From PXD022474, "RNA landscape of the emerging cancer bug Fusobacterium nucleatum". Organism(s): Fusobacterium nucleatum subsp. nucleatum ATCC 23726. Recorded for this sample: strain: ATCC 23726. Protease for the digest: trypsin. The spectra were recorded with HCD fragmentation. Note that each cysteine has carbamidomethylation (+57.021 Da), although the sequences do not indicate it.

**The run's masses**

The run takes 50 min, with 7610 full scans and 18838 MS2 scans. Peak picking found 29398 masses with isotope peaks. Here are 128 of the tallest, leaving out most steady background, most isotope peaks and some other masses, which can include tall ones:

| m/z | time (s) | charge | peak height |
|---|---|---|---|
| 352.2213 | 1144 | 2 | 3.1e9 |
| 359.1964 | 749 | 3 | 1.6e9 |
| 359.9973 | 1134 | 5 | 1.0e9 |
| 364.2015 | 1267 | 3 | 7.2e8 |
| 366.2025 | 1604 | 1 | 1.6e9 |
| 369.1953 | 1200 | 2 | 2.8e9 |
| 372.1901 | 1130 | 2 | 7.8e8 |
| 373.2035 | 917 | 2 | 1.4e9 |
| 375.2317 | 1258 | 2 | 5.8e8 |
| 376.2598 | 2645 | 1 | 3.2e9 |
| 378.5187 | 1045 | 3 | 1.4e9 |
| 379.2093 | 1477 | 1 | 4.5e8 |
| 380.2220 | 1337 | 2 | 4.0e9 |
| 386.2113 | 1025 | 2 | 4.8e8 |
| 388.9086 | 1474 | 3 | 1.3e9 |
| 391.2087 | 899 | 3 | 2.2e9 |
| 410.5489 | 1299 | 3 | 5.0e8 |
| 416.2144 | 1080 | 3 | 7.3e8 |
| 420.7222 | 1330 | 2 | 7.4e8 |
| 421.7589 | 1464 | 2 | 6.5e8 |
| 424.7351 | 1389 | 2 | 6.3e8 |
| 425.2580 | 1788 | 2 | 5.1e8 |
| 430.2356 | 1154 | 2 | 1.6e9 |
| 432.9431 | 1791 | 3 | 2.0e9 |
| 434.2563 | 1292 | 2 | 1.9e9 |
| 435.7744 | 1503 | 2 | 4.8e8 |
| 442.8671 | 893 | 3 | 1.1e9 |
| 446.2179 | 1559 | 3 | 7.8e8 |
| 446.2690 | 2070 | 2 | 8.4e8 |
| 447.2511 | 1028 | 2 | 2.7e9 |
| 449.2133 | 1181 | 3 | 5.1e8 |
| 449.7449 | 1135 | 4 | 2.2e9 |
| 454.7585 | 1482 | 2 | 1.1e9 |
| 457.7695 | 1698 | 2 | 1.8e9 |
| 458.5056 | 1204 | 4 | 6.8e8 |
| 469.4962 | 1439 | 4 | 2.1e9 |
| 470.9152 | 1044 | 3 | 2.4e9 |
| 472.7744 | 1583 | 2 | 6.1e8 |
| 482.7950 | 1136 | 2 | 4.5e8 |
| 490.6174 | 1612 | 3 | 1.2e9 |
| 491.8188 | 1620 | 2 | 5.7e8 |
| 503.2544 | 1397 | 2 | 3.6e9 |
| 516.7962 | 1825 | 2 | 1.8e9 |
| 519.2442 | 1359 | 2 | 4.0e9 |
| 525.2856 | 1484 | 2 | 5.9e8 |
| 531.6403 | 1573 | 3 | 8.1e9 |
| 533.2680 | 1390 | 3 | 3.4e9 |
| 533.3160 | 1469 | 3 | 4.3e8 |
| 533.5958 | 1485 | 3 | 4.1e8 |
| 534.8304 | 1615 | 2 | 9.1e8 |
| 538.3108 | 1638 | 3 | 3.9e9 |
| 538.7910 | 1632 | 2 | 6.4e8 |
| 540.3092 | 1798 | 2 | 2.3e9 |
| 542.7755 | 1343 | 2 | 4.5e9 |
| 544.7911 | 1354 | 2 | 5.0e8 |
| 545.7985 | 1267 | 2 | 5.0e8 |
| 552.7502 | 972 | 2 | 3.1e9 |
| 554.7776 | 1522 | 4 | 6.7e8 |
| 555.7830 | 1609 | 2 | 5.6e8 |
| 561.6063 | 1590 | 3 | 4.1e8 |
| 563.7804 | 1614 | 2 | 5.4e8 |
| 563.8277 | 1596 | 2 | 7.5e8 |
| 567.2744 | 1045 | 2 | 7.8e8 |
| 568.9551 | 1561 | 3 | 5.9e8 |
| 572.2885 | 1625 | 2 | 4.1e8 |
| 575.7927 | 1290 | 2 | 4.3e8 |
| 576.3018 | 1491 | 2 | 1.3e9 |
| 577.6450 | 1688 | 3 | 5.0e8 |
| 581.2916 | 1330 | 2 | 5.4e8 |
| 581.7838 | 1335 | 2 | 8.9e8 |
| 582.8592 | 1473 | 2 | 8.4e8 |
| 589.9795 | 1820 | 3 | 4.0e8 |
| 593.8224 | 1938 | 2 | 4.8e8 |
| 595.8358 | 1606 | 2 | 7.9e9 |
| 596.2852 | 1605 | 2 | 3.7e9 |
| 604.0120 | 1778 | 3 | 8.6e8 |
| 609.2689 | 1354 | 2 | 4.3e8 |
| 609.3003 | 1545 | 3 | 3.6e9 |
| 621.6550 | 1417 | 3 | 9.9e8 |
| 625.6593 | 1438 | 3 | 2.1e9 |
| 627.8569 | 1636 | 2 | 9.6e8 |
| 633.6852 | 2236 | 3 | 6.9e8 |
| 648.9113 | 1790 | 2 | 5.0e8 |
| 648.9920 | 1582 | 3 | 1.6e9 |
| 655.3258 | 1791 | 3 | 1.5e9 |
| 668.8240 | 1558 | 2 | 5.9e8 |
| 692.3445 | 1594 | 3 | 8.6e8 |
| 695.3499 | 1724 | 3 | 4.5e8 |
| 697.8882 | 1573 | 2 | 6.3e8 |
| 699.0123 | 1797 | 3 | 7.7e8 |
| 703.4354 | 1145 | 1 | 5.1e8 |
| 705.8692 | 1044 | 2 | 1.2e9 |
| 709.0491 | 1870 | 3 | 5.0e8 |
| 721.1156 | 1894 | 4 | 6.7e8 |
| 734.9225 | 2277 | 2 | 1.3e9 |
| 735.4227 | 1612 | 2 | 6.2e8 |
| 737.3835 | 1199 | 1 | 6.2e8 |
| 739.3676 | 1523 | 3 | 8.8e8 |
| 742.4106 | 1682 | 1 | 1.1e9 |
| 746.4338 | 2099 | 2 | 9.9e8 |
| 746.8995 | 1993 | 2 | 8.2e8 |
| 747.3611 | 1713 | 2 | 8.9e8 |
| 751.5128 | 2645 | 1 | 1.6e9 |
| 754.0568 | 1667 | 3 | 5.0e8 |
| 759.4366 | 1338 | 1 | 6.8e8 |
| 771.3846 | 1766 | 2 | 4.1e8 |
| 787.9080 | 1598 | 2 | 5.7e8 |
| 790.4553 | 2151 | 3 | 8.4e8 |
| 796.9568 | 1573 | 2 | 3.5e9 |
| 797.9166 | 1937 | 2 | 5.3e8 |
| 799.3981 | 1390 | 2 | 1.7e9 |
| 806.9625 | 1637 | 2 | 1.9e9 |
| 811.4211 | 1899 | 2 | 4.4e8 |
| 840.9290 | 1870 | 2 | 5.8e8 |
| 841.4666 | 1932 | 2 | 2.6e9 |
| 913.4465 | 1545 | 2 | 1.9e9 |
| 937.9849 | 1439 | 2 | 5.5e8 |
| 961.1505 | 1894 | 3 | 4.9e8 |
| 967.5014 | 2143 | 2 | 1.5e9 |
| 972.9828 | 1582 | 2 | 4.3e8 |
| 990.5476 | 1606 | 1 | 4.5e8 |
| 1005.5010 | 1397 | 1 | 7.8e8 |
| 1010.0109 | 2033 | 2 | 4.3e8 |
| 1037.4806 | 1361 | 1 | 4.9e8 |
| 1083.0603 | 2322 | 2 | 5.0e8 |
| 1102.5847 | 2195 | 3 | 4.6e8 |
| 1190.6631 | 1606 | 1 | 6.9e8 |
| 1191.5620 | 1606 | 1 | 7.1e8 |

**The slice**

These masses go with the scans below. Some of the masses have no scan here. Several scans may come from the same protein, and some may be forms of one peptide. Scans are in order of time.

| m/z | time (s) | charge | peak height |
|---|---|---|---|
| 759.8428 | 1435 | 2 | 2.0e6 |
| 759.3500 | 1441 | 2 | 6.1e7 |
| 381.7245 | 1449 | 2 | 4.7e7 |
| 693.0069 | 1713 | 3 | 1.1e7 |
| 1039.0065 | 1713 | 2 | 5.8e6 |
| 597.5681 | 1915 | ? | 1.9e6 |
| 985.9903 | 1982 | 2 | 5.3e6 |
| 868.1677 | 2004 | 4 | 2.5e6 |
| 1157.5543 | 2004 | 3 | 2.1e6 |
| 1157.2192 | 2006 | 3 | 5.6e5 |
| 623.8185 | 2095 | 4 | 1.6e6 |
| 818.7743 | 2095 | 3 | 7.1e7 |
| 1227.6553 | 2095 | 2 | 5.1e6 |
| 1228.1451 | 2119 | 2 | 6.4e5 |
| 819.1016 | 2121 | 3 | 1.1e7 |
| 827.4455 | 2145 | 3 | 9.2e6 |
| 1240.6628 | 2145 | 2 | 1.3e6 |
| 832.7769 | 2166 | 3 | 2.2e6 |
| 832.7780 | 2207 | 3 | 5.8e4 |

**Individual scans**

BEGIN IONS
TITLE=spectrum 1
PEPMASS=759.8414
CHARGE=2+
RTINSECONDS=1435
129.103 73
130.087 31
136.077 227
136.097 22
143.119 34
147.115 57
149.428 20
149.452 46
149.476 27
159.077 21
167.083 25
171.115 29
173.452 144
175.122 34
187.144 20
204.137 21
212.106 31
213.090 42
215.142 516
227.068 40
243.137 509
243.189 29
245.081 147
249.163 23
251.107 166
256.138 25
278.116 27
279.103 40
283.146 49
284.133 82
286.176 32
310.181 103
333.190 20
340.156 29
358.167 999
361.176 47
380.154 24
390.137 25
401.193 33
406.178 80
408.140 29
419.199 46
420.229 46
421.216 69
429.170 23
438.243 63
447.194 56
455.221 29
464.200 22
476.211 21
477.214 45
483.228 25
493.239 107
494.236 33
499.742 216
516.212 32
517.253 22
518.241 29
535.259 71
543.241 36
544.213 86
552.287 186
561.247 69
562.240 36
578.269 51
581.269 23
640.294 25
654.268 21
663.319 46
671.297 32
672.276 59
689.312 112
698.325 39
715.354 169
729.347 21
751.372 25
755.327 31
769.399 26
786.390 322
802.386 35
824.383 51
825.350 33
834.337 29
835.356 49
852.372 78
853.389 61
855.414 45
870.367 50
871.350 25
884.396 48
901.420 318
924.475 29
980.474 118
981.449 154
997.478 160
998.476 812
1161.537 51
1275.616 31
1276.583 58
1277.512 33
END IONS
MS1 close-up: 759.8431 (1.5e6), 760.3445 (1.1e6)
Peptide call: IEDYPN(+0.98)AYNQYK
Assignment confidence: 99%
Protein: DegT/DnrJ/EryC1/StrS aminotransferase family protein (HMPREF0397_1958, D5RFH3)
Fragment assignments: {"y1": 147.115, "y2": 310.181, "y3": 438.243, "y4": 552.287, "y5": 715.354, "y6": 786.390, "y7": 901.420, "y8": 998.476, "y8^2": 499.742, "y9": 1161.537, "y9^2": 581.269, "y10": 1276.583, "b2": 243.137, "b3": 358.167, "y1-H2O": 129.103, "y1-NH3": 130.087, "y3-H2O": 420.229, "y3-NH3": 421.216, "y4-NH3": 535.259, "y5-NH3": 698.325, "y7-NH3": 884.396, "y8-NH3": 981.449, "b3-H2O": 340.156, "a2": 215.142, "internal-PN(+0.98)": 213.090, "internal-ED-H2O": 227.068, "internal-ED": 245.081, "internal-DY-CO": 251.107, "internal-YN": 278.116, "internal-DY": 279.103, "internal-YNQ": 406.178, "internal-YPN(+0.98)A": 447.194, "internal-AYNQ": 477.214, "immonium Y": 136.077}

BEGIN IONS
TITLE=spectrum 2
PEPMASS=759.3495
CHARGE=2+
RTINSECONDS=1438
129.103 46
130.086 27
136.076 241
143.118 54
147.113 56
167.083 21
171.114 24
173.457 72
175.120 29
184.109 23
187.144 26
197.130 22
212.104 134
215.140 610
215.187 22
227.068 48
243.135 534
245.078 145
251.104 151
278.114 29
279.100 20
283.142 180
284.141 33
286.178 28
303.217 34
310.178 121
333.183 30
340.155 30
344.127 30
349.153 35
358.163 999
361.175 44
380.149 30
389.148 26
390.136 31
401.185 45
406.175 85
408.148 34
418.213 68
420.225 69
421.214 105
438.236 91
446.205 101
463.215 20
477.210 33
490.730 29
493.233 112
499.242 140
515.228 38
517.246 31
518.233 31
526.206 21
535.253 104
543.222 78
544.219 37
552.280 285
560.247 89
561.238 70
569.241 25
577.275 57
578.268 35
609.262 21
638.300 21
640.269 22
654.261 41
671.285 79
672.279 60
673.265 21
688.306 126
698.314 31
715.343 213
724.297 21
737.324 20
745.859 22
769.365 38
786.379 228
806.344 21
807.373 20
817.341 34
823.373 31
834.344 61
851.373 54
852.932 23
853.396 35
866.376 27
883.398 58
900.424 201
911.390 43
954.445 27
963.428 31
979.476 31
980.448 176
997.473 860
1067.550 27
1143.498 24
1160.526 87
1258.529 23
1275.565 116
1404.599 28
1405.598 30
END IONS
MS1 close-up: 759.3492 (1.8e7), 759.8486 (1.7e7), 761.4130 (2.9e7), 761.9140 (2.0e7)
Compared with scan 1, this peptide measures about 0.98 Da lighter. Shared peaks include that scan's b2, b3, y1, y2, y3, y4, y5 and y6. Shifted by that mass, divided by the ion's charge: scan 1's y7 to 900.424, y8 to 997.473, y8^2 to 499.242.
Peptide call: IEDYPNAYNQYK
Assignment confidence: 99%
Protein: DegT/DnrJ/EryC1/StrS aminotransferase family protein (HMPREF0397_1958, D5RFH3)
Fragment assignments: {"y1": 147.113, "y2": 310.178, "y3": 438.236, "y4": 552.280, "y5": 715.343, "y6": 786.379, "y7": 900.424, "y8": 997.473, "y8^2": 499.242, "y10": 1275.565, "y11": 1404.599, "b2": 243.135, "b3": 358.163, "y1-H2O": 129.103, "y1-NH3": 130.086, "y3-H2O": 420.225, "y3-NH3": 421.214, "y4-NH3": 535.253, "y5-NH3": 698.314, "y7-NH3": 883.398, "y8-NH3": 980.448, "y8-NH3^2": 490.730, "y10-NH3": 1258.529, "b3-H2O": 340.155, "a2": 215.140, "internal-PN-CO": 184.109, "internal-PN": 212.104, "internal-ED-H2O": 227.068, "internal-ED": 245.078, "internal-DY-CO": 251.104, "internal-YN": 278.114, "internal-DY": 279.100, "internal-PNA": 283.142, "internal-NAY": 349.153, "internal-YNQ": 406.175, "internal-YPNA": 446.205, "internal-AYNQ": 477.210, "internal-PNAYN": 560.247, "internal-YNQY": 569.241, "internal-PNAYNQ": 688.306, "immonium Y": 136.076, "y11+i": 1405.598}

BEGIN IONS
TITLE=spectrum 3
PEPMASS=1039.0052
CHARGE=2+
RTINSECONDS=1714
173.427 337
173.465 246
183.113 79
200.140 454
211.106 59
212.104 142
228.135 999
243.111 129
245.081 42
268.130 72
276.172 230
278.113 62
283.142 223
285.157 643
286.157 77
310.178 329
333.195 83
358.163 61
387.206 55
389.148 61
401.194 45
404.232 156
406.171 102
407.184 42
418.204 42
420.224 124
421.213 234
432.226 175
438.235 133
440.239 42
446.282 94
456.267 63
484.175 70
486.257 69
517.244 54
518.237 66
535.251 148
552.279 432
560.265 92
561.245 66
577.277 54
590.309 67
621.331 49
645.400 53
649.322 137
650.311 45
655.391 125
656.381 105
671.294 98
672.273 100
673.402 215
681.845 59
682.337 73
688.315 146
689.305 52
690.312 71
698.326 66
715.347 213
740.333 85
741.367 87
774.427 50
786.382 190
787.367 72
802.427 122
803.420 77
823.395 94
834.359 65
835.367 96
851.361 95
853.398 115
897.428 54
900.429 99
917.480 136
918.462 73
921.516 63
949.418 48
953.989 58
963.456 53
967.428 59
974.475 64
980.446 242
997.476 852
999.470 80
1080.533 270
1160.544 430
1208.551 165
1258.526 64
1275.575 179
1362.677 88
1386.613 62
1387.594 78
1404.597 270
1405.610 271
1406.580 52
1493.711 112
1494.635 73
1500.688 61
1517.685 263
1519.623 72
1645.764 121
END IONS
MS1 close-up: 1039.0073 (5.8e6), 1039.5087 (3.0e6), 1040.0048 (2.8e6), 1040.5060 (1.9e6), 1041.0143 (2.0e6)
Against scan 2, the neutral mass is about 559.31 Da heavier. Recurring here: scan 2's y3, y4, y5, y6, y7, y8, y10 and y11. Shifted by that mass: that scan's b3 to 917.480 (b8 here).
Peptide call: NLGFKIEDYPNAYNQYK
Assignment confidence: 99%
Protein: DegT/DnrJ/EryC1/StrS aminotransferase family protein (HMPREF0397_1958, D5RFH3)
Fragment assignments: {"y2": 310.178, "y3": 438.235, "y4": 552.279, "y5": 715.347, "y6": 786.382, "y7": 900.429, "y8": 997.476, "y9": 1160.544, "y10": 1275.575, "y11": 1404.597, "y12": 1517.685, "y13": 1645.764, "y13^2": 823.395, "b2": 228.135, "b3": 285.157, "b4": 432.226, "b6": 673.402, "b8": 917.480, "b9": 1080.533, "b12": 1362.677, "b12^2": 681.845, "y3-H2O": 420.224, "y3-NH3": 421.213, "y4-NH3": 535.251, "y5-NH3": 698.326, "y8-NH3": 980.446, "y10-NH3": 1258.526, "y11-H2O": 1386.613, "y11-NH3": 1387.594, "y12-NH3": 1500.688, "b2-NH3": 211.106, "b3-NH3": 268.130, "b6-H2O": 655.391, "b6-NH3": 656.381, "a2": 200.140, "a4": 404.232, "internal-PN": 212.104, "internal-NQ": 243.111, "internal-FK": 276.172, "internal-YN": 278.113, "internal-PNA": 283.142, "internal-GFK": 333.195, "internal-IED": 358.163, "internal-YNQ": 406.171, "internal-LGFK": 446.282, "internal-KIED": 486.257, "y11+i": 1405.610}

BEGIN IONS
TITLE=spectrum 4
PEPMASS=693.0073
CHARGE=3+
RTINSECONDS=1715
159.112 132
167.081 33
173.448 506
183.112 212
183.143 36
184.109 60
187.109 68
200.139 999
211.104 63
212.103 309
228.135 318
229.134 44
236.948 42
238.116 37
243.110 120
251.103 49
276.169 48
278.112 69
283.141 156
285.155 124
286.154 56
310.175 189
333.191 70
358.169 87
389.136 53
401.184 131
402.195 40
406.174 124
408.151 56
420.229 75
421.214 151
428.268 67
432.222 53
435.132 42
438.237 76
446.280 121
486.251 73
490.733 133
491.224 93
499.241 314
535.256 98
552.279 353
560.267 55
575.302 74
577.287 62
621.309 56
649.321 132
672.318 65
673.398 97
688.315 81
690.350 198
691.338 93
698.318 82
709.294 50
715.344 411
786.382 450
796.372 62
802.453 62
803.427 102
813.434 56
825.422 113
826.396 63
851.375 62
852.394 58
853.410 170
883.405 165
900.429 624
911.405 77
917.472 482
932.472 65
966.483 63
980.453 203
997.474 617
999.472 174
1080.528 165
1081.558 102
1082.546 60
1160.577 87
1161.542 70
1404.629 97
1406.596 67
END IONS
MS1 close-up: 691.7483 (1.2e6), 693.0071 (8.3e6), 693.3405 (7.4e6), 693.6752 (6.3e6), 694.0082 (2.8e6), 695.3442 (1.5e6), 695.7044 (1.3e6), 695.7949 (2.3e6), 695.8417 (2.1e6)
Same neutral mass as scan 3, in a different charge state and at about the same time. The peaks in common include scan 3's b9, y2, y3, y4, y5, y6, y7 and y8.
Peptide call: NLGFKIEDYPNAYNQYK
Assignment confidence: 99%
Protein: DegT/DnrJ/EryC1/StrS aminotransferase family protein (HMPREF0397_1958, D5RFH3)
Fragment assignments: {"y2": 310.175, "y3": 438.237, "y4": 552.279, "y5": 715.344, "y5^2": 358.169, "y6": 786.382, "y7": 900.429, "y8": 997.474, "y8^2": 499.241, "y11": 1404.629, "b2": 228.135, "b3": 285.155, "b4": 432.222, "b6": 673.398, "b7": 802.453, "b8": 917.472, "b9": 1080.528, "y3-NH3": 421.214, "y4-NH3": 535.256, "y5-NH3": 698.318, "y7-NH3": 883.405, "y8-NH3": 980.453, "y8-NH3^2": 490.733, "b2-NH3": 211.104, "b10-NH3": 1160.577, "a2": 200.139, "internal-PN-CO": 184.109, "internal-PN": 212.103, "internal-NQ": 243.110, "internal-FK": 276.169, "internal-YN": 278.112, "internal-PNA": 283.141, "internal-GFK": 333.191, "internal-YNQ": 406.174}

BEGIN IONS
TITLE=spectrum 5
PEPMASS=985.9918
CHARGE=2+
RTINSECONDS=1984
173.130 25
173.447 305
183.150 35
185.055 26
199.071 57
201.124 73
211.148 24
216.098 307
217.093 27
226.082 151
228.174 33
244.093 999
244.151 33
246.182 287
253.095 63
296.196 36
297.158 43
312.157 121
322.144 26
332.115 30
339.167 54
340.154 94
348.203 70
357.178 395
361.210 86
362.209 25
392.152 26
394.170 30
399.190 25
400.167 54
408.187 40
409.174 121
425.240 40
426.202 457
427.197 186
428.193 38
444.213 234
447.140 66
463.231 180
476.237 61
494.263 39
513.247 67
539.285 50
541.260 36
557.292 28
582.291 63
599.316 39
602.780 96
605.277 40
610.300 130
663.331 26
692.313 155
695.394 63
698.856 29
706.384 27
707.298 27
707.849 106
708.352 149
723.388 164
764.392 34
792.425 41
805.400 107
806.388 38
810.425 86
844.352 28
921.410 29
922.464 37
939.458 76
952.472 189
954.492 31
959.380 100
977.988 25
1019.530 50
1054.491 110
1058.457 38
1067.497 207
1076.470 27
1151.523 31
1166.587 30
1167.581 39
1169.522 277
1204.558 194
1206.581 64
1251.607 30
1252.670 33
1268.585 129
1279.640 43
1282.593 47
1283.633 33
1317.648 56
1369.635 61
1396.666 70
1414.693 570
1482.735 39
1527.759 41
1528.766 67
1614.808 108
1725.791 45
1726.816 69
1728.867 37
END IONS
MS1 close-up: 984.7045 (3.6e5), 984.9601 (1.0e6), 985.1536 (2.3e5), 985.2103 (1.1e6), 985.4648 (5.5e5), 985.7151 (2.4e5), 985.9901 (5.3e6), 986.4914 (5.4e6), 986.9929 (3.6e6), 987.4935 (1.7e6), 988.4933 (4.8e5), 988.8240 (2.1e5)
Peptide call: NEISLPLHDFLSEDDVK
Assignment confidence: 99%
Protein: DegT/DnrJ/EryC1/StrS aminotransferase family protein (HMPREF0397_1958, D5RFH3)
Fragment assignments: {"y2": 246.182, "y3": 361.210, "y4": 476.237, "y5": 605.277, "y6": 692.313, "y7": 805.400, "y8": 952.472, "y9": 1067.497, "y10": 1204.558, "y10^2": 602.780, "y11": 1317.648, "y12": 1414.693, "y12^2": 707.849, "y13": 1527.759, "y13^2": 764.392, "y14": 1614.808, "b2": 244.093, "b3": 357.178, "b4": 444.213, "b5": 557.292, "b9": 1019.530, "b10": 1166.587, "b15": 1725.791, "y12-H2O": 1396.666, "b2-H2O": 226.082, "b3-H2O": 339.167, "b3-NH3": 340.154, "b4-H2O": 426.202, "b5-H2O": 539.285, "a2": 216.098, "internal-IS-CO": 173.130, "internal-IS": 201.124, "internal-HD": 253.095, "internal-PLH": 348.203, "internal-HDF": 400.167, "internal-SEDD": 447.140, "internal-PLHD": 463.231, "internal-LHDF": 513.247, "internal-PLHDF": 610.300, "internal-PLHDFL": 723.388, "y12^2+i": 708.352, "b10+i": 1167.581, "y13+i": 1528.766}

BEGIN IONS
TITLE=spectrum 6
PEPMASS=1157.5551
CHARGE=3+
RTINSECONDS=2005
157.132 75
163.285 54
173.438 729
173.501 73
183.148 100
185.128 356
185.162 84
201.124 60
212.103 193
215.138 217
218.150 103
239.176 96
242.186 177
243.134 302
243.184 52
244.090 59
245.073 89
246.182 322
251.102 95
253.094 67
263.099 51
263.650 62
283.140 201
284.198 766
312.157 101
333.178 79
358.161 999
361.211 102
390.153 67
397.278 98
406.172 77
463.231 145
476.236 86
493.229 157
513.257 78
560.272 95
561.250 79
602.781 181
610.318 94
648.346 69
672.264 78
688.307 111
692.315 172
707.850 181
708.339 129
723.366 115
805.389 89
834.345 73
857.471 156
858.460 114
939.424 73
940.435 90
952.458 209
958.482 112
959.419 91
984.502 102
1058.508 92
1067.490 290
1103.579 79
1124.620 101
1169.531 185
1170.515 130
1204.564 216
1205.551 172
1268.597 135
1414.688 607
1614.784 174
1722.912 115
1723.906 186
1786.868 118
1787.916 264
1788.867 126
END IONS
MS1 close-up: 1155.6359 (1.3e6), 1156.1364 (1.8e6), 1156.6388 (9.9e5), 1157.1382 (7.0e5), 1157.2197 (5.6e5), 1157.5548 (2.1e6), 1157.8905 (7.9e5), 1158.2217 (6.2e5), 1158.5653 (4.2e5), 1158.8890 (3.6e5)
Peptide call: IEDYPNAYNQYKNEISLPLHDFLSEDDVK at M+1
Assignment confidence: 90%
Protein: DegT/DnrJ/EryC1/StrS aminotransferase family protein (HMPREF0397_1958, D5RFH3)
Fragment assignments: {"y2": 246.182, "y3": 361.211, "y4": 476.236, "y6": 692.315, "y7": 805.389, "y8": 952.458, "y9": 1067.490, "y10": 1204.564, "y10^2": 602.781, "y12": 1414.688, "y12^2": 707.850, "y14": 1614.784, "b2": 243.134, "b3": 358.161, "a2": 215.138, "internal-PNA": 283.140, "internal-YNQ": 406.172, "internal-PLHD": 463.231, "internal-PNAYNQ": 688.307}

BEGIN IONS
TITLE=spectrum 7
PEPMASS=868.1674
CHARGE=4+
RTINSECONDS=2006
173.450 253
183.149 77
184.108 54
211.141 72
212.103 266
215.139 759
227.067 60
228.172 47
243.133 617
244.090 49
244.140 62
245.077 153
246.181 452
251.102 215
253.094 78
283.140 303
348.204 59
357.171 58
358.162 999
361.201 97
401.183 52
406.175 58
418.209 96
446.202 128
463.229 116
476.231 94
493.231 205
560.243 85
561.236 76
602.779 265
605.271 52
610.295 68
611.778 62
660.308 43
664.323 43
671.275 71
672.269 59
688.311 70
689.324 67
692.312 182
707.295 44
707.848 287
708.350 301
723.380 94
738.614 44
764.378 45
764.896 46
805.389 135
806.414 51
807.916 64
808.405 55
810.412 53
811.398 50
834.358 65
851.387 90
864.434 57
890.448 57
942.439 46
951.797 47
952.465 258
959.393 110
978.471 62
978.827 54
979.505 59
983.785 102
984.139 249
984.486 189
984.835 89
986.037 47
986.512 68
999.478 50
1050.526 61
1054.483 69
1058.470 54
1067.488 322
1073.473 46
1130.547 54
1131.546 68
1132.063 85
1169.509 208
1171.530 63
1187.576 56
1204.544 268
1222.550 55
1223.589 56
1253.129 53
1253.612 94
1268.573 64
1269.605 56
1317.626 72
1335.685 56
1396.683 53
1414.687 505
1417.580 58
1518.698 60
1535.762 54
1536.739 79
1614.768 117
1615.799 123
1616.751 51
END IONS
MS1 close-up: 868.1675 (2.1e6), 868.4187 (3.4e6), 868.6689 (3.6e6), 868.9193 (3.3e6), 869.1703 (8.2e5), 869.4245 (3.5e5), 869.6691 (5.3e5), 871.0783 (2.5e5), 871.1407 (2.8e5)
Relative to scan 5, this peptide measures about 1498.67 Da heavier. Shared peaks include that scan's y8, y9, y10, y10^2, y11, y12, y12^2 and y13^2.
Peptide call: IEDYPNAYNQYKNEISLPLHDFLSEDDVK
Assignment confidence: 99%
Protein: DegT/DnrJ/EryC1/StrS aminotransferase family protein (HMPREF0397_1958, D5RFH3)
Fragment assignments: {"y2": 246.181, "y3": 361.201, "y4": 476.231, "y5": 605.271, "y6": 692.312, "y7": 805.389, "y8": 952.465, "y9": 1067.488, "y10": 1204.544, "y10^2": 602.779, "y11": 1317.626, "y12": 1414.687, "y12^2": 707.848, "y13^2": 764.378, "y14^2": 807.916, "y15^2": 864.434, "y19^2": 1131.546, "b2": 243.133, "b3": 358.162, "y2-H2O": 228.172, "y12-H2O": 1396.683, "a2": 215.139, "internal-PN-CO": 184.108, "internal-PN": 212.103, "internal-ED-H2O": 227.067, "internal-NE": 244.090, "internal-ED": 245.077, "internal-HD": 253.094, "internal-PNA": 283.140, "internal-PLH": 348.204, "internal-YPNA": 446.202, "internal-PLHD": 463.229, "internal-PNAYN": 560.243, "internal-PLHDF": 610.295, "internal-PLHDFL": 723.380, "y12^2+i": 708.350}

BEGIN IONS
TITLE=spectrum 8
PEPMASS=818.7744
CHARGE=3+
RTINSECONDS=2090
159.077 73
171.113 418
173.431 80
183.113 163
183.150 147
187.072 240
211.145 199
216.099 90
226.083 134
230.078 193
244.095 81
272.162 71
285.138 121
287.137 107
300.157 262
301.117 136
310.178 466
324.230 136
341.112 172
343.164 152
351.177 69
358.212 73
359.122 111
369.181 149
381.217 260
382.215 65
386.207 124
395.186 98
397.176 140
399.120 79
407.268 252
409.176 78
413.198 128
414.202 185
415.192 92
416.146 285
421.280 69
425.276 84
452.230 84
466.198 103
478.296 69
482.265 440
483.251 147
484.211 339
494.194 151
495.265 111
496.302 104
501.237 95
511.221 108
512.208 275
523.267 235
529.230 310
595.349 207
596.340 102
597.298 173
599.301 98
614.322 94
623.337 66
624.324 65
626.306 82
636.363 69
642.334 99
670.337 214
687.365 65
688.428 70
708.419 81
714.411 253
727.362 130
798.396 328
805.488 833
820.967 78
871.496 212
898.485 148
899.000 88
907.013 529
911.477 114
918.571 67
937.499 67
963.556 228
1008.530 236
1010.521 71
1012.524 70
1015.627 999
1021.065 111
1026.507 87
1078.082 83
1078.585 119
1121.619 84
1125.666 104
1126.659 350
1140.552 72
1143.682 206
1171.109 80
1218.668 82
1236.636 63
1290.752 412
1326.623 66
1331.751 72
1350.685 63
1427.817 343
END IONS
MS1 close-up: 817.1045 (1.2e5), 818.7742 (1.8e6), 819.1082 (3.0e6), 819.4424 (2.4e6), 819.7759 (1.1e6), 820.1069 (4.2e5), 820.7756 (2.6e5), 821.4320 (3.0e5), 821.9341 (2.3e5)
Peptide call: LGENDIATNVHFQPLPLLTAYK
Assignment confidence: 99%
Protein: DegT/DnrJ/EryC1/StrS aminotransferase family protein (HMPREF0397_1958, D5RFH3)
Fragment assignments: {"y2": 310.178, "y3": 381.217, "y4": 482.265, "y5": 595.349, "y7": 805.488, "y8": 918.571, "y9": 1015.627, "y10": 1143.682, "y11": 1290.752, "y12": 1427.817, "y12^2": 714.411, "y14^2": 820.967, "y15^2": 871.496, "y16^2": 907.013, "y17^2": 963.556, "y18^2": 1021.065, "y19^2": 1078.082, "y21^2": 1171.109, "b2": 171.113, "b3": 300.157, "b4": 414.202, "b5": 529.230, "y10-H2O": 1125.666, "y10-NH3": 1126.659, "b4-NH3": 397.176, "b5-H2O": 511.221, "b5-NH3": 512.208, "a3": 272.162, "a4": 386.207, "a5": 501.237, "internal-GE-CO": 159.077, "internal-PL-CO": 183.150, "internal-GE": 187.072, "internal-PL": 211.145, "internal-TN": 216.099, "internal-EN-H2O": 226.083, "internal-ND": 230.078, "internal-EN": 244.095, "internal-HF": 285.138, "internal-ATN": 287.137, "internal-GEN": 301.117, "internal-LPL": 324.230, "internal-END-H2O": 341.112, "internal-NDI": 343.164, "internal-NVH": 351.177, "internal-END": 359.122, "internal-HFQ": 413.198, "internal-GEND": 416.146, "internal-PLLT": 425.276, "internal-TNVH": 452.230, "y19^2+i": 1078.585}

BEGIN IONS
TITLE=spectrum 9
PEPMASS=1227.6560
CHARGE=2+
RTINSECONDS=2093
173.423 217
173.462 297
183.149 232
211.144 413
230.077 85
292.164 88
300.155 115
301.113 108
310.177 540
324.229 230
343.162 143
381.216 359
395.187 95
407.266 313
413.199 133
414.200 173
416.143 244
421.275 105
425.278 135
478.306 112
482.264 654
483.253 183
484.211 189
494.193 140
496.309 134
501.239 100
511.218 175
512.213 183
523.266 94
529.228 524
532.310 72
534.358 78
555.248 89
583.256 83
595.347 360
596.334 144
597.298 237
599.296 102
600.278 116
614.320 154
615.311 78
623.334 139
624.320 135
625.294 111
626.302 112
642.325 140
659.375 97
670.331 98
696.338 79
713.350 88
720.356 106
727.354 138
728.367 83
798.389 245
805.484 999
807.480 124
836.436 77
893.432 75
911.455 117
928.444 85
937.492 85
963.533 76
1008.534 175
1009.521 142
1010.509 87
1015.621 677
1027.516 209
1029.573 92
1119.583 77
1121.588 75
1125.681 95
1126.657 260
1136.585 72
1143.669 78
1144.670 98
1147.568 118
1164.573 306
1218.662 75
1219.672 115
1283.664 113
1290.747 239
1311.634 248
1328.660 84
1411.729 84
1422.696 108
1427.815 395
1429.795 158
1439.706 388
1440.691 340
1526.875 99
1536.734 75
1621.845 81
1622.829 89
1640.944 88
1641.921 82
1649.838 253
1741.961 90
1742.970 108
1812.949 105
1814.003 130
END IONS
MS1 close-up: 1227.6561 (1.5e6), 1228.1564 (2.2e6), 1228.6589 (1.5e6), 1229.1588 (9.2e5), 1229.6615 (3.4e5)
The same neutral mass as scan 8, at another charge and at about the same time. Shared peaks include that scan's y3, y4, y5, y7, y9, y10, y11 and y12.
Peptide call: LGENDIATNVHFQPLPLLTAYK
Assignment confidence: 99%
Protein: DegT/DnrJ/EryC1/StrS aminotransferase family protein (HMPREF0397_1958, D5RFH3)
Fragment assignments: {"y2": 310.177, "y3": 381.216, "y4": 482.264, "y5": 595.347, "y7": 805.484, "y9": 1015.621, "y10": 1143.669, "y11": 1290.747, "y12": 1427.815, "y13": 1526.875, "y14": 1640.944, "y15": 1741.961, "y17^2": 963.533, "b3": 300.155, "b4": 414.200, "b5": 529.228, "b7": 713.350, "b9": 928.444, "b10": 1027.516, "b11": 1164.573, "b12": 1311.634, "b13": 1439.706, "b13^2": 720.356, "b14": 1536.734, "b15": 1649.838, "y2-H2O": 292.164, "y10-H2O": 1125.681, "y10-NH3": 1126.657, "b5-H2O": 511.218, "b6-NH3": 625.294, "a15": 1621.845, "prec-H2O^2": 1218.662, "internal-PL-CO": 183.149, "internal-PL": 211.144, "internal-ND": 230.077, "internal-GEN": 301.113, "internal-LPL": 324.229, "internal-NDI": 343.162, "internal-GEND": 416.143, "internal-PLLT": 425.278, "internal-PLLTAY": 659.375, "y10+i": 1144.670, "y15+i": 1742.970}

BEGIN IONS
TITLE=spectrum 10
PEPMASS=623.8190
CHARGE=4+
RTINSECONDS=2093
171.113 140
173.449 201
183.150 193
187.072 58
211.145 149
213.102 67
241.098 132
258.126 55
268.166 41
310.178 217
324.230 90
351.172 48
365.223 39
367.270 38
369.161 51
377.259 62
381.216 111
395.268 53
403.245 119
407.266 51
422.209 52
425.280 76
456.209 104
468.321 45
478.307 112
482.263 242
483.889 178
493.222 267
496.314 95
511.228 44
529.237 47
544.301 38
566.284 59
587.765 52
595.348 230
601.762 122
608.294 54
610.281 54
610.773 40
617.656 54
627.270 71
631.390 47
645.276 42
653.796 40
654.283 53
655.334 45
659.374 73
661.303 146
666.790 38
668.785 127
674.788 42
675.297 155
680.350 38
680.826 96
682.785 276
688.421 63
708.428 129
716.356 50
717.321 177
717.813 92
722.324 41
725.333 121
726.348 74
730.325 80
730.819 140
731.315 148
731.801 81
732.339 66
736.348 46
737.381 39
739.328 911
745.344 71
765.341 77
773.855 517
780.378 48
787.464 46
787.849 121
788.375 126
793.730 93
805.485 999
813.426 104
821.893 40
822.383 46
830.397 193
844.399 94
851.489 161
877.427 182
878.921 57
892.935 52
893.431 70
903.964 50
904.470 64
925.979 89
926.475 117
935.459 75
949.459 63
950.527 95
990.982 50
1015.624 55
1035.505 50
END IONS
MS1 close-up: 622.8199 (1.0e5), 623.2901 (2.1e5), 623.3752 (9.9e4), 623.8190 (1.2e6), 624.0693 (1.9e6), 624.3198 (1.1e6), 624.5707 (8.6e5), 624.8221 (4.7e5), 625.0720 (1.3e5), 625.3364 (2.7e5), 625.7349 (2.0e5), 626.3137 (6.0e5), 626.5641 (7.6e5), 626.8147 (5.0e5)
Peptide call: unassigned

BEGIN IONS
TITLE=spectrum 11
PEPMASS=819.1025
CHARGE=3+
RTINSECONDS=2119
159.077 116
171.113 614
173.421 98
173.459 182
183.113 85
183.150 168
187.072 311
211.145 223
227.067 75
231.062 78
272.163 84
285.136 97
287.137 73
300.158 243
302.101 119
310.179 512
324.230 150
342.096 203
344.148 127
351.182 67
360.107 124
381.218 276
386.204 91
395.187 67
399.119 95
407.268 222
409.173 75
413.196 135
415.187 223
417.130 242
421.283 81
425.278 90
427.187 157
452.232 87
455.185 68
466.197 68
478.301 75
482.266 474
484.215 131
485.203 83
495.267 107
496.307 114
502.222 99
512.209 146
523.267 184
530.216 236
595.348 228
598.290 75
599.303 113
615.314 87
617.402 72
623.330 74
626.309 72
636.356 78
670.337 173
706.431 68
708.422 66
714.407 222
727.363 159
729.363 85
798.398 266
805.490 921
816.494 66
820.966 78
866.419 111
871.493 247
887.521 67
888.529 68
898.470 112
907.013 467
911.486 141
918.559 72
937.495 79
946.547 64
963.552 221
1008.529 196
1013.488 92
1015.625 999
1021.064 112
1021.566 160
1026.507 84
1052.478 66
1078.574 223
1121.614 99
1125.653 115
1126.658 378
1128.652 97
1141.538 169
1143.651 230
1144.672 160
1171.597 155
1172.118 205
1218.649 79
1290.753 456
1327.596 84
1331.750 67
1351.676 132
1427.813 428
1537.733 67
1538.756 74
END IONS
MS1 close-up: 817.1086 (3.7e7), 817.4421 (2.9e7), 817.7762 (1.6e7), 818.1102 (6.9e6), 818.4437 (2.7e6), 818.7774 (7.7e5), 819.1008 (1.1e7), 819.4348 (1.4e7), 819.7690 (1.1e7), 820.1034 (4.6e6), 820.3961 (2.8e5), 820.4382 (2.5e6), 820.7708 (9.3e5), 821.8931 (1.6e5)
Relative to scan 8, this peptide measures about 0.98 Da heavier. The peaks in common include scan 8's y11, y12, y12^2, y14^2, y15^2, y16^2, y17^2 and y18^2. Shifted by that mass, divided by the ion's charge: scan 8's b4 to 415.187, b5 to 530.216, y19^2 to 1078.574, y21^2 to 1171.597.
Peptide call: LGEN(+0.98)DIATNVHFQPLPLLTAYK
Assignment confidence: 99%
Protein: DegT/DnrJ/EryC1/StrS aminotransferase family protein (HMPREF0397_1958, D5RFH3)
Fragment assignments: {"y2": 310.179, "y3": 381.218, "y4": 482.266, "y5": 595.348, "y6": 708.422, "y7": 805.490, "y8": 918.559, "y9": 1015.625, "y11": 1290.753, "y12": 1427.813, "y12^2": 714.407, "y14^2": 820.966, "y15^2": 871.493, "y16^2": 907.013, "y17^2": 963.552, "y18^2": 1021.064, "y19^2": 1078.574, "y21^2": 1171.597, "b2": 171.113, "b3": 300.158, "b4": 415.187, "b5": 530.216, "b14": 1537.733, "y10-H2O": 1125.653, "y10-NH3": 1126.658, "b5-H2O": 512.209, "a3": 272.163, "internal-GE-CO": 159.077, "internal-PL-CO": 183.150, "internal-GE": 187.072, "internal-PL": 211.145, "internal-N(+0.98)D": 231.062, "internal-HF": 285.136, "internal-ATN": 287.137, "internal-GEN(+0.98)": 302.101, "internal-LPL": 324.230, "internal-EN(+0.98)D-H2O": 342.096, "internal-N(+0.98)DI": 344.148, "internal-NVH": 351.182, "internal-EN(+0.98)D": 360.107, "internal-ATNV": 386.204, "internal-HFQ": 413.196, "internal-GEN(+0.98)D": 417.130, "internal-PLPL": 421.283, "internal-PLLT": 425.278, "y18^2+i": 1021.566}

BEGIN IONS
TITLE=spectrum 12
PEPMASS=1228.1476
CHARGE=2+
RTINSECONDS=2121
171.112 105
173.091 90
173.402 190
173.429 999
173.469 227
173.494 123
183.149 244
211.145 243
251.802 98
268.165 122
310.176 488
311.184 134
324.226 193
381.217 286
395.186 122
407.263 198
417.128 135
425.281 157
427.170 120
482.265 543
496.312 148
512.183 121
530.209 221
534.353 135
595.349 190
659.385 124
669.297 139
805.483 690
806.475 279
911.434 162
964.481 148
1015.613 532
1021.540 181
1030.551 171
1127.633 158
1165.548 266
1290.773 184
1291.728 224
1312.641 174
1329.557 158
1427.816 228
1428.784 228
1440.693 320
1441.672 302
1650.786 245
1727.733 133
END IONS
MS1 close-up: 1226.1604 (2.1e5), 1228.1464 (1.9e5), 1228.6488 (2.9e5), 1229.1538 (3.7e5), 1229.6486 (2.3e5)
The same neutral mass as scan 11, in a different charge state and at about the same time. The peaks in common include that scan's b5, y2, y3, y4, y5, y7, y9 and y12.
Peptide call: LGEN(+0.98)DIATNVHFQPLPLLTAYK
Assignment confidence: 90%
Protein: DegT/DnrJ/EryC1/StrS aminotransferase family protein (HMPREF0397_1958, D5RFH3)
Fragment assignments: {"y2": 310.176, "y3": 381.217, "y4": 482.265, "y5": 595.349, "y7": 805.483, "y9": 1015.613, "y12": 1427.816, "b2": 171.112, "b5": 530.209, "b11": 1165.548, "b12": 1312.641, "b13": 1440.693, "b15": 1650.786, "internal-AT": 173.091, "internal-PL-CO": 183.149, "internal-PL": 211.145, "internal-LPL": 324.226, "internal-GEN(+0.98)D": 417.128, "internal-PLLTA": 496.312}

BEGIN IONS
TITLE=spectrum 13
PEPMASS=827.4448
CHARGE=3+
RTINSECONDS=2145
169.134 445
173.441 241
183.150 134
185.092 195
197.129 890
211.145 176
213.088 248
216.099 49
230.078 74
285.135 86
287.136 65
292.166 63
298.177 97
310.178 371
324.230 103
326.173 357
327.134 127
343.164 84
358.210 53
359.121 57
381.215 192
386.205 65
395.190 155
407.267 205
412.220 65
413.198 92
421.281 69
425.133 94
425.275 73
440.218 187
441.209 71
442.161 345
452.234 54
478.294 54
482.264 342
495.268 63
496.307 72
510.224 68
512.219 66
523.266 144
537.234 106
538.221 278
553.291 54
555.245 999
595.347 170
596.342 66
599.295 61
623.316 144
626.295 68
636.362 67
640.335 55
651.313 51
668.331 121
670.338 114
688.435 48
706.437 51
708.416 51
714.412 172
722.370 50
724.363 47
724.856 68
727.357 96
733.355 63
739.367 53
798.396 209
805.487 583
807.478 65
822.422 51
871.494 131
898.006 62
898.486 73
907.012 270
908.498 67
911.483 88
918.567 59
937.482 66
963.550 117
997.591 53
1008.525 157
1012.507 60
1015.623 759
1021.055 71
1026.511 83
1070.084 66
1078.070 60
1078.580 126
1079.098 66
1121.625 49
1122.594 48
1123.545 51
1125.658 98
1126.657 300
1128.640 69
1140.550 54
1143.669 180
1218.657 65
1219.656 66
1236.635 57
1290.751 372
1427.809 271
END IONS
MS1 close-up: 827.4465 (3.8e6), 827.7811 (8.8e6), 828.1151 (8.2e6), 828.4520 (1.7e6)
Relative to scan 8, the neutral mass is about 26.01 Da heavier. Shared peaks include that scan's y11, y12, y12^2, y15^2, y16^2, y17^2, y18^2 and y19^2. Moved by the same mass: scan 8's b2 to 197.129, b3 to 326.173, b4 to 440.218, b5 to 555.245.
Peptide call: (+26.02)-LGENDIATNVHFQPLPLLTAYK
Assignment confidence: 90%
Protein: DegT/DnrJ/EryC1/StrS aminotransferase family protein (HMPREF0397_1958, D5RFH3)
Fragment assignments: {"y2": 310.178, "y3": 381.215, "y4": 482.264, "y5": 595.347, "y5^2": 298.177, "y7": 805.487, "y8": 918.567, "y9": 1015.623, "y10": 1143.669, "y11": 1290.751, "y12": 1427.809, "y12^2": 714.412, "y15^2": 871.494, "y16^2": 907.012, "y17^2": 963.550, "y18^2": 1021.055, "y19^2": 1078.070, "b2": 197.129, "b3": 326.173, "b4": 440.218, "b5": 555.245, "b6": 668.331, "b7": 739.367, "b13^2": 733.355, "y2-H2O": 292.166, "y10-H2O": 1125.658, "y10-NH3": 1126.657, "y16-H2O^2": 898.006, "y16-NH3^2": 898.486, "b5-H2O": 537.234, "b5-NH3": 538.221, "b13-H2O^2": 724.363, "b13-NH3^2": 724.856, "a2": 169.134, "a4": 412.220, "a6": 640.335, "internal-PL-CO": 183.150, "internal-PL": 211.145, "internal-TN": 216.099, "internal-ND": 230.078, "internal-HF": 285.135, "internal-ATN": 287.136, "internal-LPL": 324.230, "internal-NDI": 343.164, "internal-END": 359.121, "internal-ATNV": 386.205, "internal-HFQ": 413.198, "internal-PLPL": 421.281, "internal-PLLT": 425.275, "y19^2+i": 1078.580}

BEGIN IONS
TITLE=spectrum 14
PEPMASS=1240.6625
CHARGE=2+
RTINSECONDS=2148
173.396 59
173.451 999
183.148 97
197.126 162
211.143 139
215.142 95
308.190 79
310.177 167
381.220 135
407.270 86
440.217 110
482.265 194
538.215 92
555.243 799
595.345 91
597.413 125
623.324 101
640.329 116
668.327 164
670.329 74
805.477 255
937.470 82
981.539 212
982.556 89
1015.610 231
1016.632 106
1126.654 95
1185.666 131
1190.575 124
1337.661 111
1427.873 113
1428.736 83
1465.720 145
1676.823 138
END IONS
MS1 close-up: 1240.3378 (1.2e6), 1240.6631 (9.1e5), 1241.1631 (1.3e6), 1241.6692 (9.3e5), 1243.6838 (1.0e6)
The same neutral mass as scan 13, at another charge and at about the same time. Shared peaks include scan 13's b5, b6, y2, y3, y4, y5, y7 and y9.
Peptide call: (+26.02)-LGENDIATNVHFQPLPLLTAYK
Assignment confidence: 85%
Protein: DegT/DnrJ/EryC1/StrS aminotransferase family protein (HMPREF0397_1958, D5RFH3)
Fragment assignments: {"y2": 310.177, "y3": 381.220, "y4": 482.265, "y5": 595.345, "y7": 805.477, "y9": 1015.610, "b2": 197.126, "b4": 440.217, "b5": 555.243, "b6": 668.327, "b11": 1190.575, "b12": 1337.661, "b13": 1465.720, "y10-NH3": 1126.654, "b5-NH3": 538.215, "a6": 640.329, "internal-PL-CO": 183.148, "internal-PL": 211.143, "internal-LT": 215.142}

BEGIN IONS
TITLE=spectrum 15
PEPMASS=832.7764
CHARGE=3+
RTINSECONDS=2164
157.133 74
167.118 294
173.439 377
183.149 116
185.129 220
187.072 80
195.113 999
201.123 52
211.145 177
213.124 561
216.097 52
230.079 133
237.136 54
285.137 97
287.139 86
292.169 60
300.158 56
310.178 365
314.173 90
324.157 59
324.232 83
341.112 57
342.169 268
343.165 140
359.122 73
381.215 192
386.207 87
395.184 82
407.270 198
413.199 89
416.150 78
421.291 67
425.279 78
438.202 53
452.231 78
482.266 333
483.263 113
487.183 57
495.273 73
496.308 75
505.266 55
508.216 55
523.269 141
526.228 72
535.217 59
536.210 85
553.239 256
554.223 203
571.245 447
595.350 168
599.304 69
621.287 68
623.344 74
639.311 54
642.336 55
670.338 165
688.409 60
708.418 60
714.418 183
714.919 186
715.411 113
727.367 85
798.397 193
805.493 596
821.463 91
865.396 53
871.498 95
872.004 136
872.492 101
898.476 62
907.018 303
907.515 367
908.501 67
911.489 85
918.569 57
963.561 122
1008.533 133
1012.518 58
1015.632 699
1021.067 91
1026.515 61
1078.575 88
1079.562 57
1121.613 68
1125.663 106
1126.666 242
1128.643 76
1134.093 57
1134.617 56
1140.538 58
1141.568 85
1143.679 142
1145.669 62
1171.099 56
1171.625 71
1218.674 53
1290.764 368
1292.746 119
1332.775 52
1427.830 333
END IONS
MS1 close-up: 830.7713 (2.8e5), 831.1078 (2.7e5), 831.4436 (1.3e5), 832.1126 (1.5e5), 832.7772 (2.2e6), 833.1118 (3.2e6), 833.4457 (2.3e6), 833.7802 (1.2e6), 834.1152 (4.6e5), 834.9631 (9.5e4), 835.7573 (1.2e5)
Relative to scan 8, this peptide measures about 42.01 Da heavier. Recurring here: scan 8's y11, y12, y12^2, y15^2, y16^2, y17^2, y18^2 and y21^2. Shifted by that mass: scan 8's b2 to 213.124, b3 to 342.169, b5 to 571.245.
Peptide call: (+42.01)-LGENDIATNVHFQPLPLLTAYK
Assignment confidence: 80%
Protein: DegT/DnrJ/EryC1/StrS aminotransferase family protein (HMPREF0397_1958, D5RFH3), if the peptide is right
Fragment assignments: {"y2": 310.178, "y3": 381.215, "y4": 482.266, "y5": 595.350, "y6": 708.418, "y7": 805.493, "y8": 918.569, "y9": 1015.632, "y10": 1143.679, "y11": 1290.764, "y12": 1427.830, "y12^2": 714.418, "y15^2": 871.498, "y16^2": 907.018, "y17^2": 963.561, "y18^2": 1021.067, "y21^2": 1171.099, "b2": 213.124, "b3": 342.169, "b5": 571.245, "y2-H2O": 292.169, "y10-H2O": 1125.663, "y10-NH3": 1126.666, "y16-NH3^2": 898.476, "y20-NH3^2": 1134.093, "b2-H2O": 195.113, "b3-H2O": 324.157, "b4-H2O": 438.202, "b5-H2O": 553.239, "b5-NH3": 554.223, "a2": 185.129, "a3": 314.173, "internal-PL-CO": 183.149, "internal-GE": 187.072, "internal-PL": 211.145, "internal-ND": 230.079, "internal-VH": 237.136, "internal-HF": 285.137, "internal-ATN": 287.139, "internal-DIA": 300.158, "internal-LPL": 324.232, "internal-END-H2O": 341.112, "internal-NDI": 343.165, "internal-END": 359.122, "internal-ATNV": 386.207, "internal-HFQ": 413.199, "internal-PLLT": 425.279, "internal-TNVH": 452.231, "y12^2+i": 714.919, "y15^2+i": 872.004, "y16^2+i": 907.515}

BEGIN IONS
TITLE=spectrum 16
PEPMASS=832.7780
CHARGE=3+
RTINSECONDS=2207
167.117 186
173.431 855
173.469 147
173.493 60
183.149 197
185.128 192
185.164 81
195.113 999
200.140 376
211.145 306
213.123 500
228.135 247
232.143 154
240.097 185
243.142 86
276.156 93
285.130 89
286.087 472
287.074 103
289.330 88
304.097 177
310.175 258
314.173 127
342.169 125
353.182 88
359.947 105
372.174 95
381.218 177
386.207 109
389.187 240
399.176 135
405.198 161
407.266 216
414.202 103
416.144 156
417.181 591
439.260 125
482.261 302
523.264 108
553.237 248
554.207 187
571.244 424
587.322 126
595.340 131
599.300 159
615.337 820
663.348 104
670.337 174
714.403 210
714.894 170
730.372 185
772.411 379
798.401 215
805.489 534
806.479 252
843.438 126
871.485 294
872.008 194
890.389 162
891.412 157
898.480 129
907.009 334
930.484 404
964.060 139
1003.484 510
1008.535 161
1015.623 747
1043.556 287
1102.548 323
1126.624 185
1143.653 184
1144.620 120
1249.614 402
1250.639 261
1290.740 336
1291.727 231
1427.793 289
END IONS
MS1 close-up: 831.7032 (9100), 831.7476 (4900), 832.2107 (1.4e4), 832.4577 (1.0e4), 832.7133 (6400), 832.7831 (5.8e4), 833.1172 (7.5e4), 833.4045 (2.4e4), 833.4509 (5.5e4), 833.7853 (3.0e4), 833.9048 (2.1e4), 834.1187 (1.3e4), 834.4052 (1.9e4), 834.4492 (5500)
Relative to scan 8, the neutral mass is about 42.01 Da heavier. The peaks in common include scan 8's y5, y7, y9, y11, y12, y12^2, y15^2 and y16^2. Shifted by that mass: that scan's b2 to 213.123, b3 to 342.169, b5 to 571.244.
Peptide call: (+42.01)-LGENDIATNVHFQPLPLLTAYK
Assignment confidence: 80%
Protein: DegT/DnrJ/EryC1/StrS aminotransferase family protein (HMPREF0397_1958, D5RFH3), if the peptide is right
Fragment assignments: {"y2": 310.175, "y3": 381.218, "y4": 482.261, "y5": 595.340, "y7": 805.489, "y9": 1015.623, "y11": 1290.740, "y12": 1427.793, "y12^2": 714.403, "y15^2": 871.485, "y16^2": 907.009, "b2": 213.123, "b3": 342.169, "b5": 571.244, "y16-NH3^2": 898.480, "b2-H2O": 195.113, "b5-NH3": 554.207, "a2": 185.128, "a3": 314.173, "internal-GEND": 416.144}

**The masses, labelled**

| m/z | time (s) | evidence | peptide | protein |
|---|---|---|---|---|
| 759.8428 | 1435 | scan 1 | IEDYPN(+0.98)AYNQYK | DegT/DnrJ/EryC1/StrS aminotransferase family protein (D5RFH3) |
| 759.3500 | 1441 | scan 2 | IEDYPNAYNQYK | DegT/DnrJ/EryC1/StrS aminotransferase family protein (D5RFH3) |
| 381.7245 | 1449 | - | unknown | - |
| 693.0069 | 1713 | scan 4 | NLGFKIEDYPNAYNQYK | DegT/DnrJ/EryC1/StrS aminotransferase family protein (D5RFH3) |
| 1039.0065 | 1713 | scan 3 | NLGFKIEDYPNAYNQYK | DegT/DnrJ/EryC1/StrS aminotransferase family protein (D5RFH3) |
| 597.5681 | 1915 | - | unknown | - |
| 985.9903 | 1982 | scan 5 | NEISLPLHDFLSEDDVK | DegT/DnrJ/EryC1/StrS aminotransferase family protein (D5RFH3) |
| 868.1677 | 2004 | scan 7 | IEDYPNAYNQYKNEISLPLHDFLSEDDVK | DegT/DnrJ/EryC1/StrS aminotransferase family protein (D5RFH3) |
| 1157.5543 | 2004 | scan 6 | IEDYPNAYNQYKNEISLPLHDFLSEDDVK at M+1 | DegT/DnrJ/EryC1/StrS aminotransferase family protein (D5RFH3) |
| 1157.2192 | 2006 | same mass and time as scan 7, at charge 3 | IEDYPNAYNQYKNEISLPLHDFLSEDDVK | DegT/DnrJ/EryC1/StrS aminotransferase family protein (D5RFH3) |
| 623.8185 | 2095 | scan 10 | unknown | - |
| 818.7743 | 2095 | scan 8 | LGENDIATNVHFQPLPLLTAYK | DegT/DnrJ/EryC1/StrS aminotransferase family protein (D5RFH3) |
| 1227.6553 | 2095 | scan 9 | LGENDIATNVHFQPLPLLTAYK | DegT/DnrJ/EryC1/StrS aminotransferase family protein (D5RFH3) |
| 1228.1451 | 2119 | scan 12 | LGEN(+0.98)DIATNVHFQPLPLLTAYK | DegT/DnrJ/EryC1/StrS aminotransferase family protein (D5RFH3) |
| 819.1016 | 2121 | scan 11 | LGEN(+0.98)DIATNVHFQPLPLLTAYK | DegT/DnrJ/EryC1/StrS aminotransferase family protein (D5RFH3) |
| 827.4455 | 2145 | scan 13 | (+26.02)-LGENDIATNVHFQPLPLLTAYK | DegT/DnrJ/EryC1/StrS aminotransferase family protein (D5RFH3) |
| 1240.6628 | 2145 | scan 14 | (+26.02)-LGENDIATNVHFQPLPLLTAYK | DegT/DnrJ/EryC1/StrS aminotransferase family protein (D5RFH3) |
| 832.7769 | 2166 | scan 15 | (+42.01)-LGENDIATNVHFQPLPLLTAYK (uncertain) | DegT/DnrJ/EryC1/StrS aminotransferase family protein (D5RFH3), if the peptide is right |
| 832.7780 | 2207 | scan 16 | (+42.01)-LGENDIATNVHFQPLPLLTAYK (uncertain) | DegT/DnrJ/EryC1/StrS aminotransferase family protein (D5RFH3), if the peptide is right |

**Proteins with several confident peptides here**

- Scans 1, 2, 3, 4, 5, 6, 7, 8, 9, 11, 12, 13 and 14: 5 peptides of DegT/DnrJ/EryC1/StrS aminotransferase family protein (HMPREF0397_1958, D5RFH3). These scans cover residues 344-399 of its 409 residues. Scans 15 and 16 may belong here too.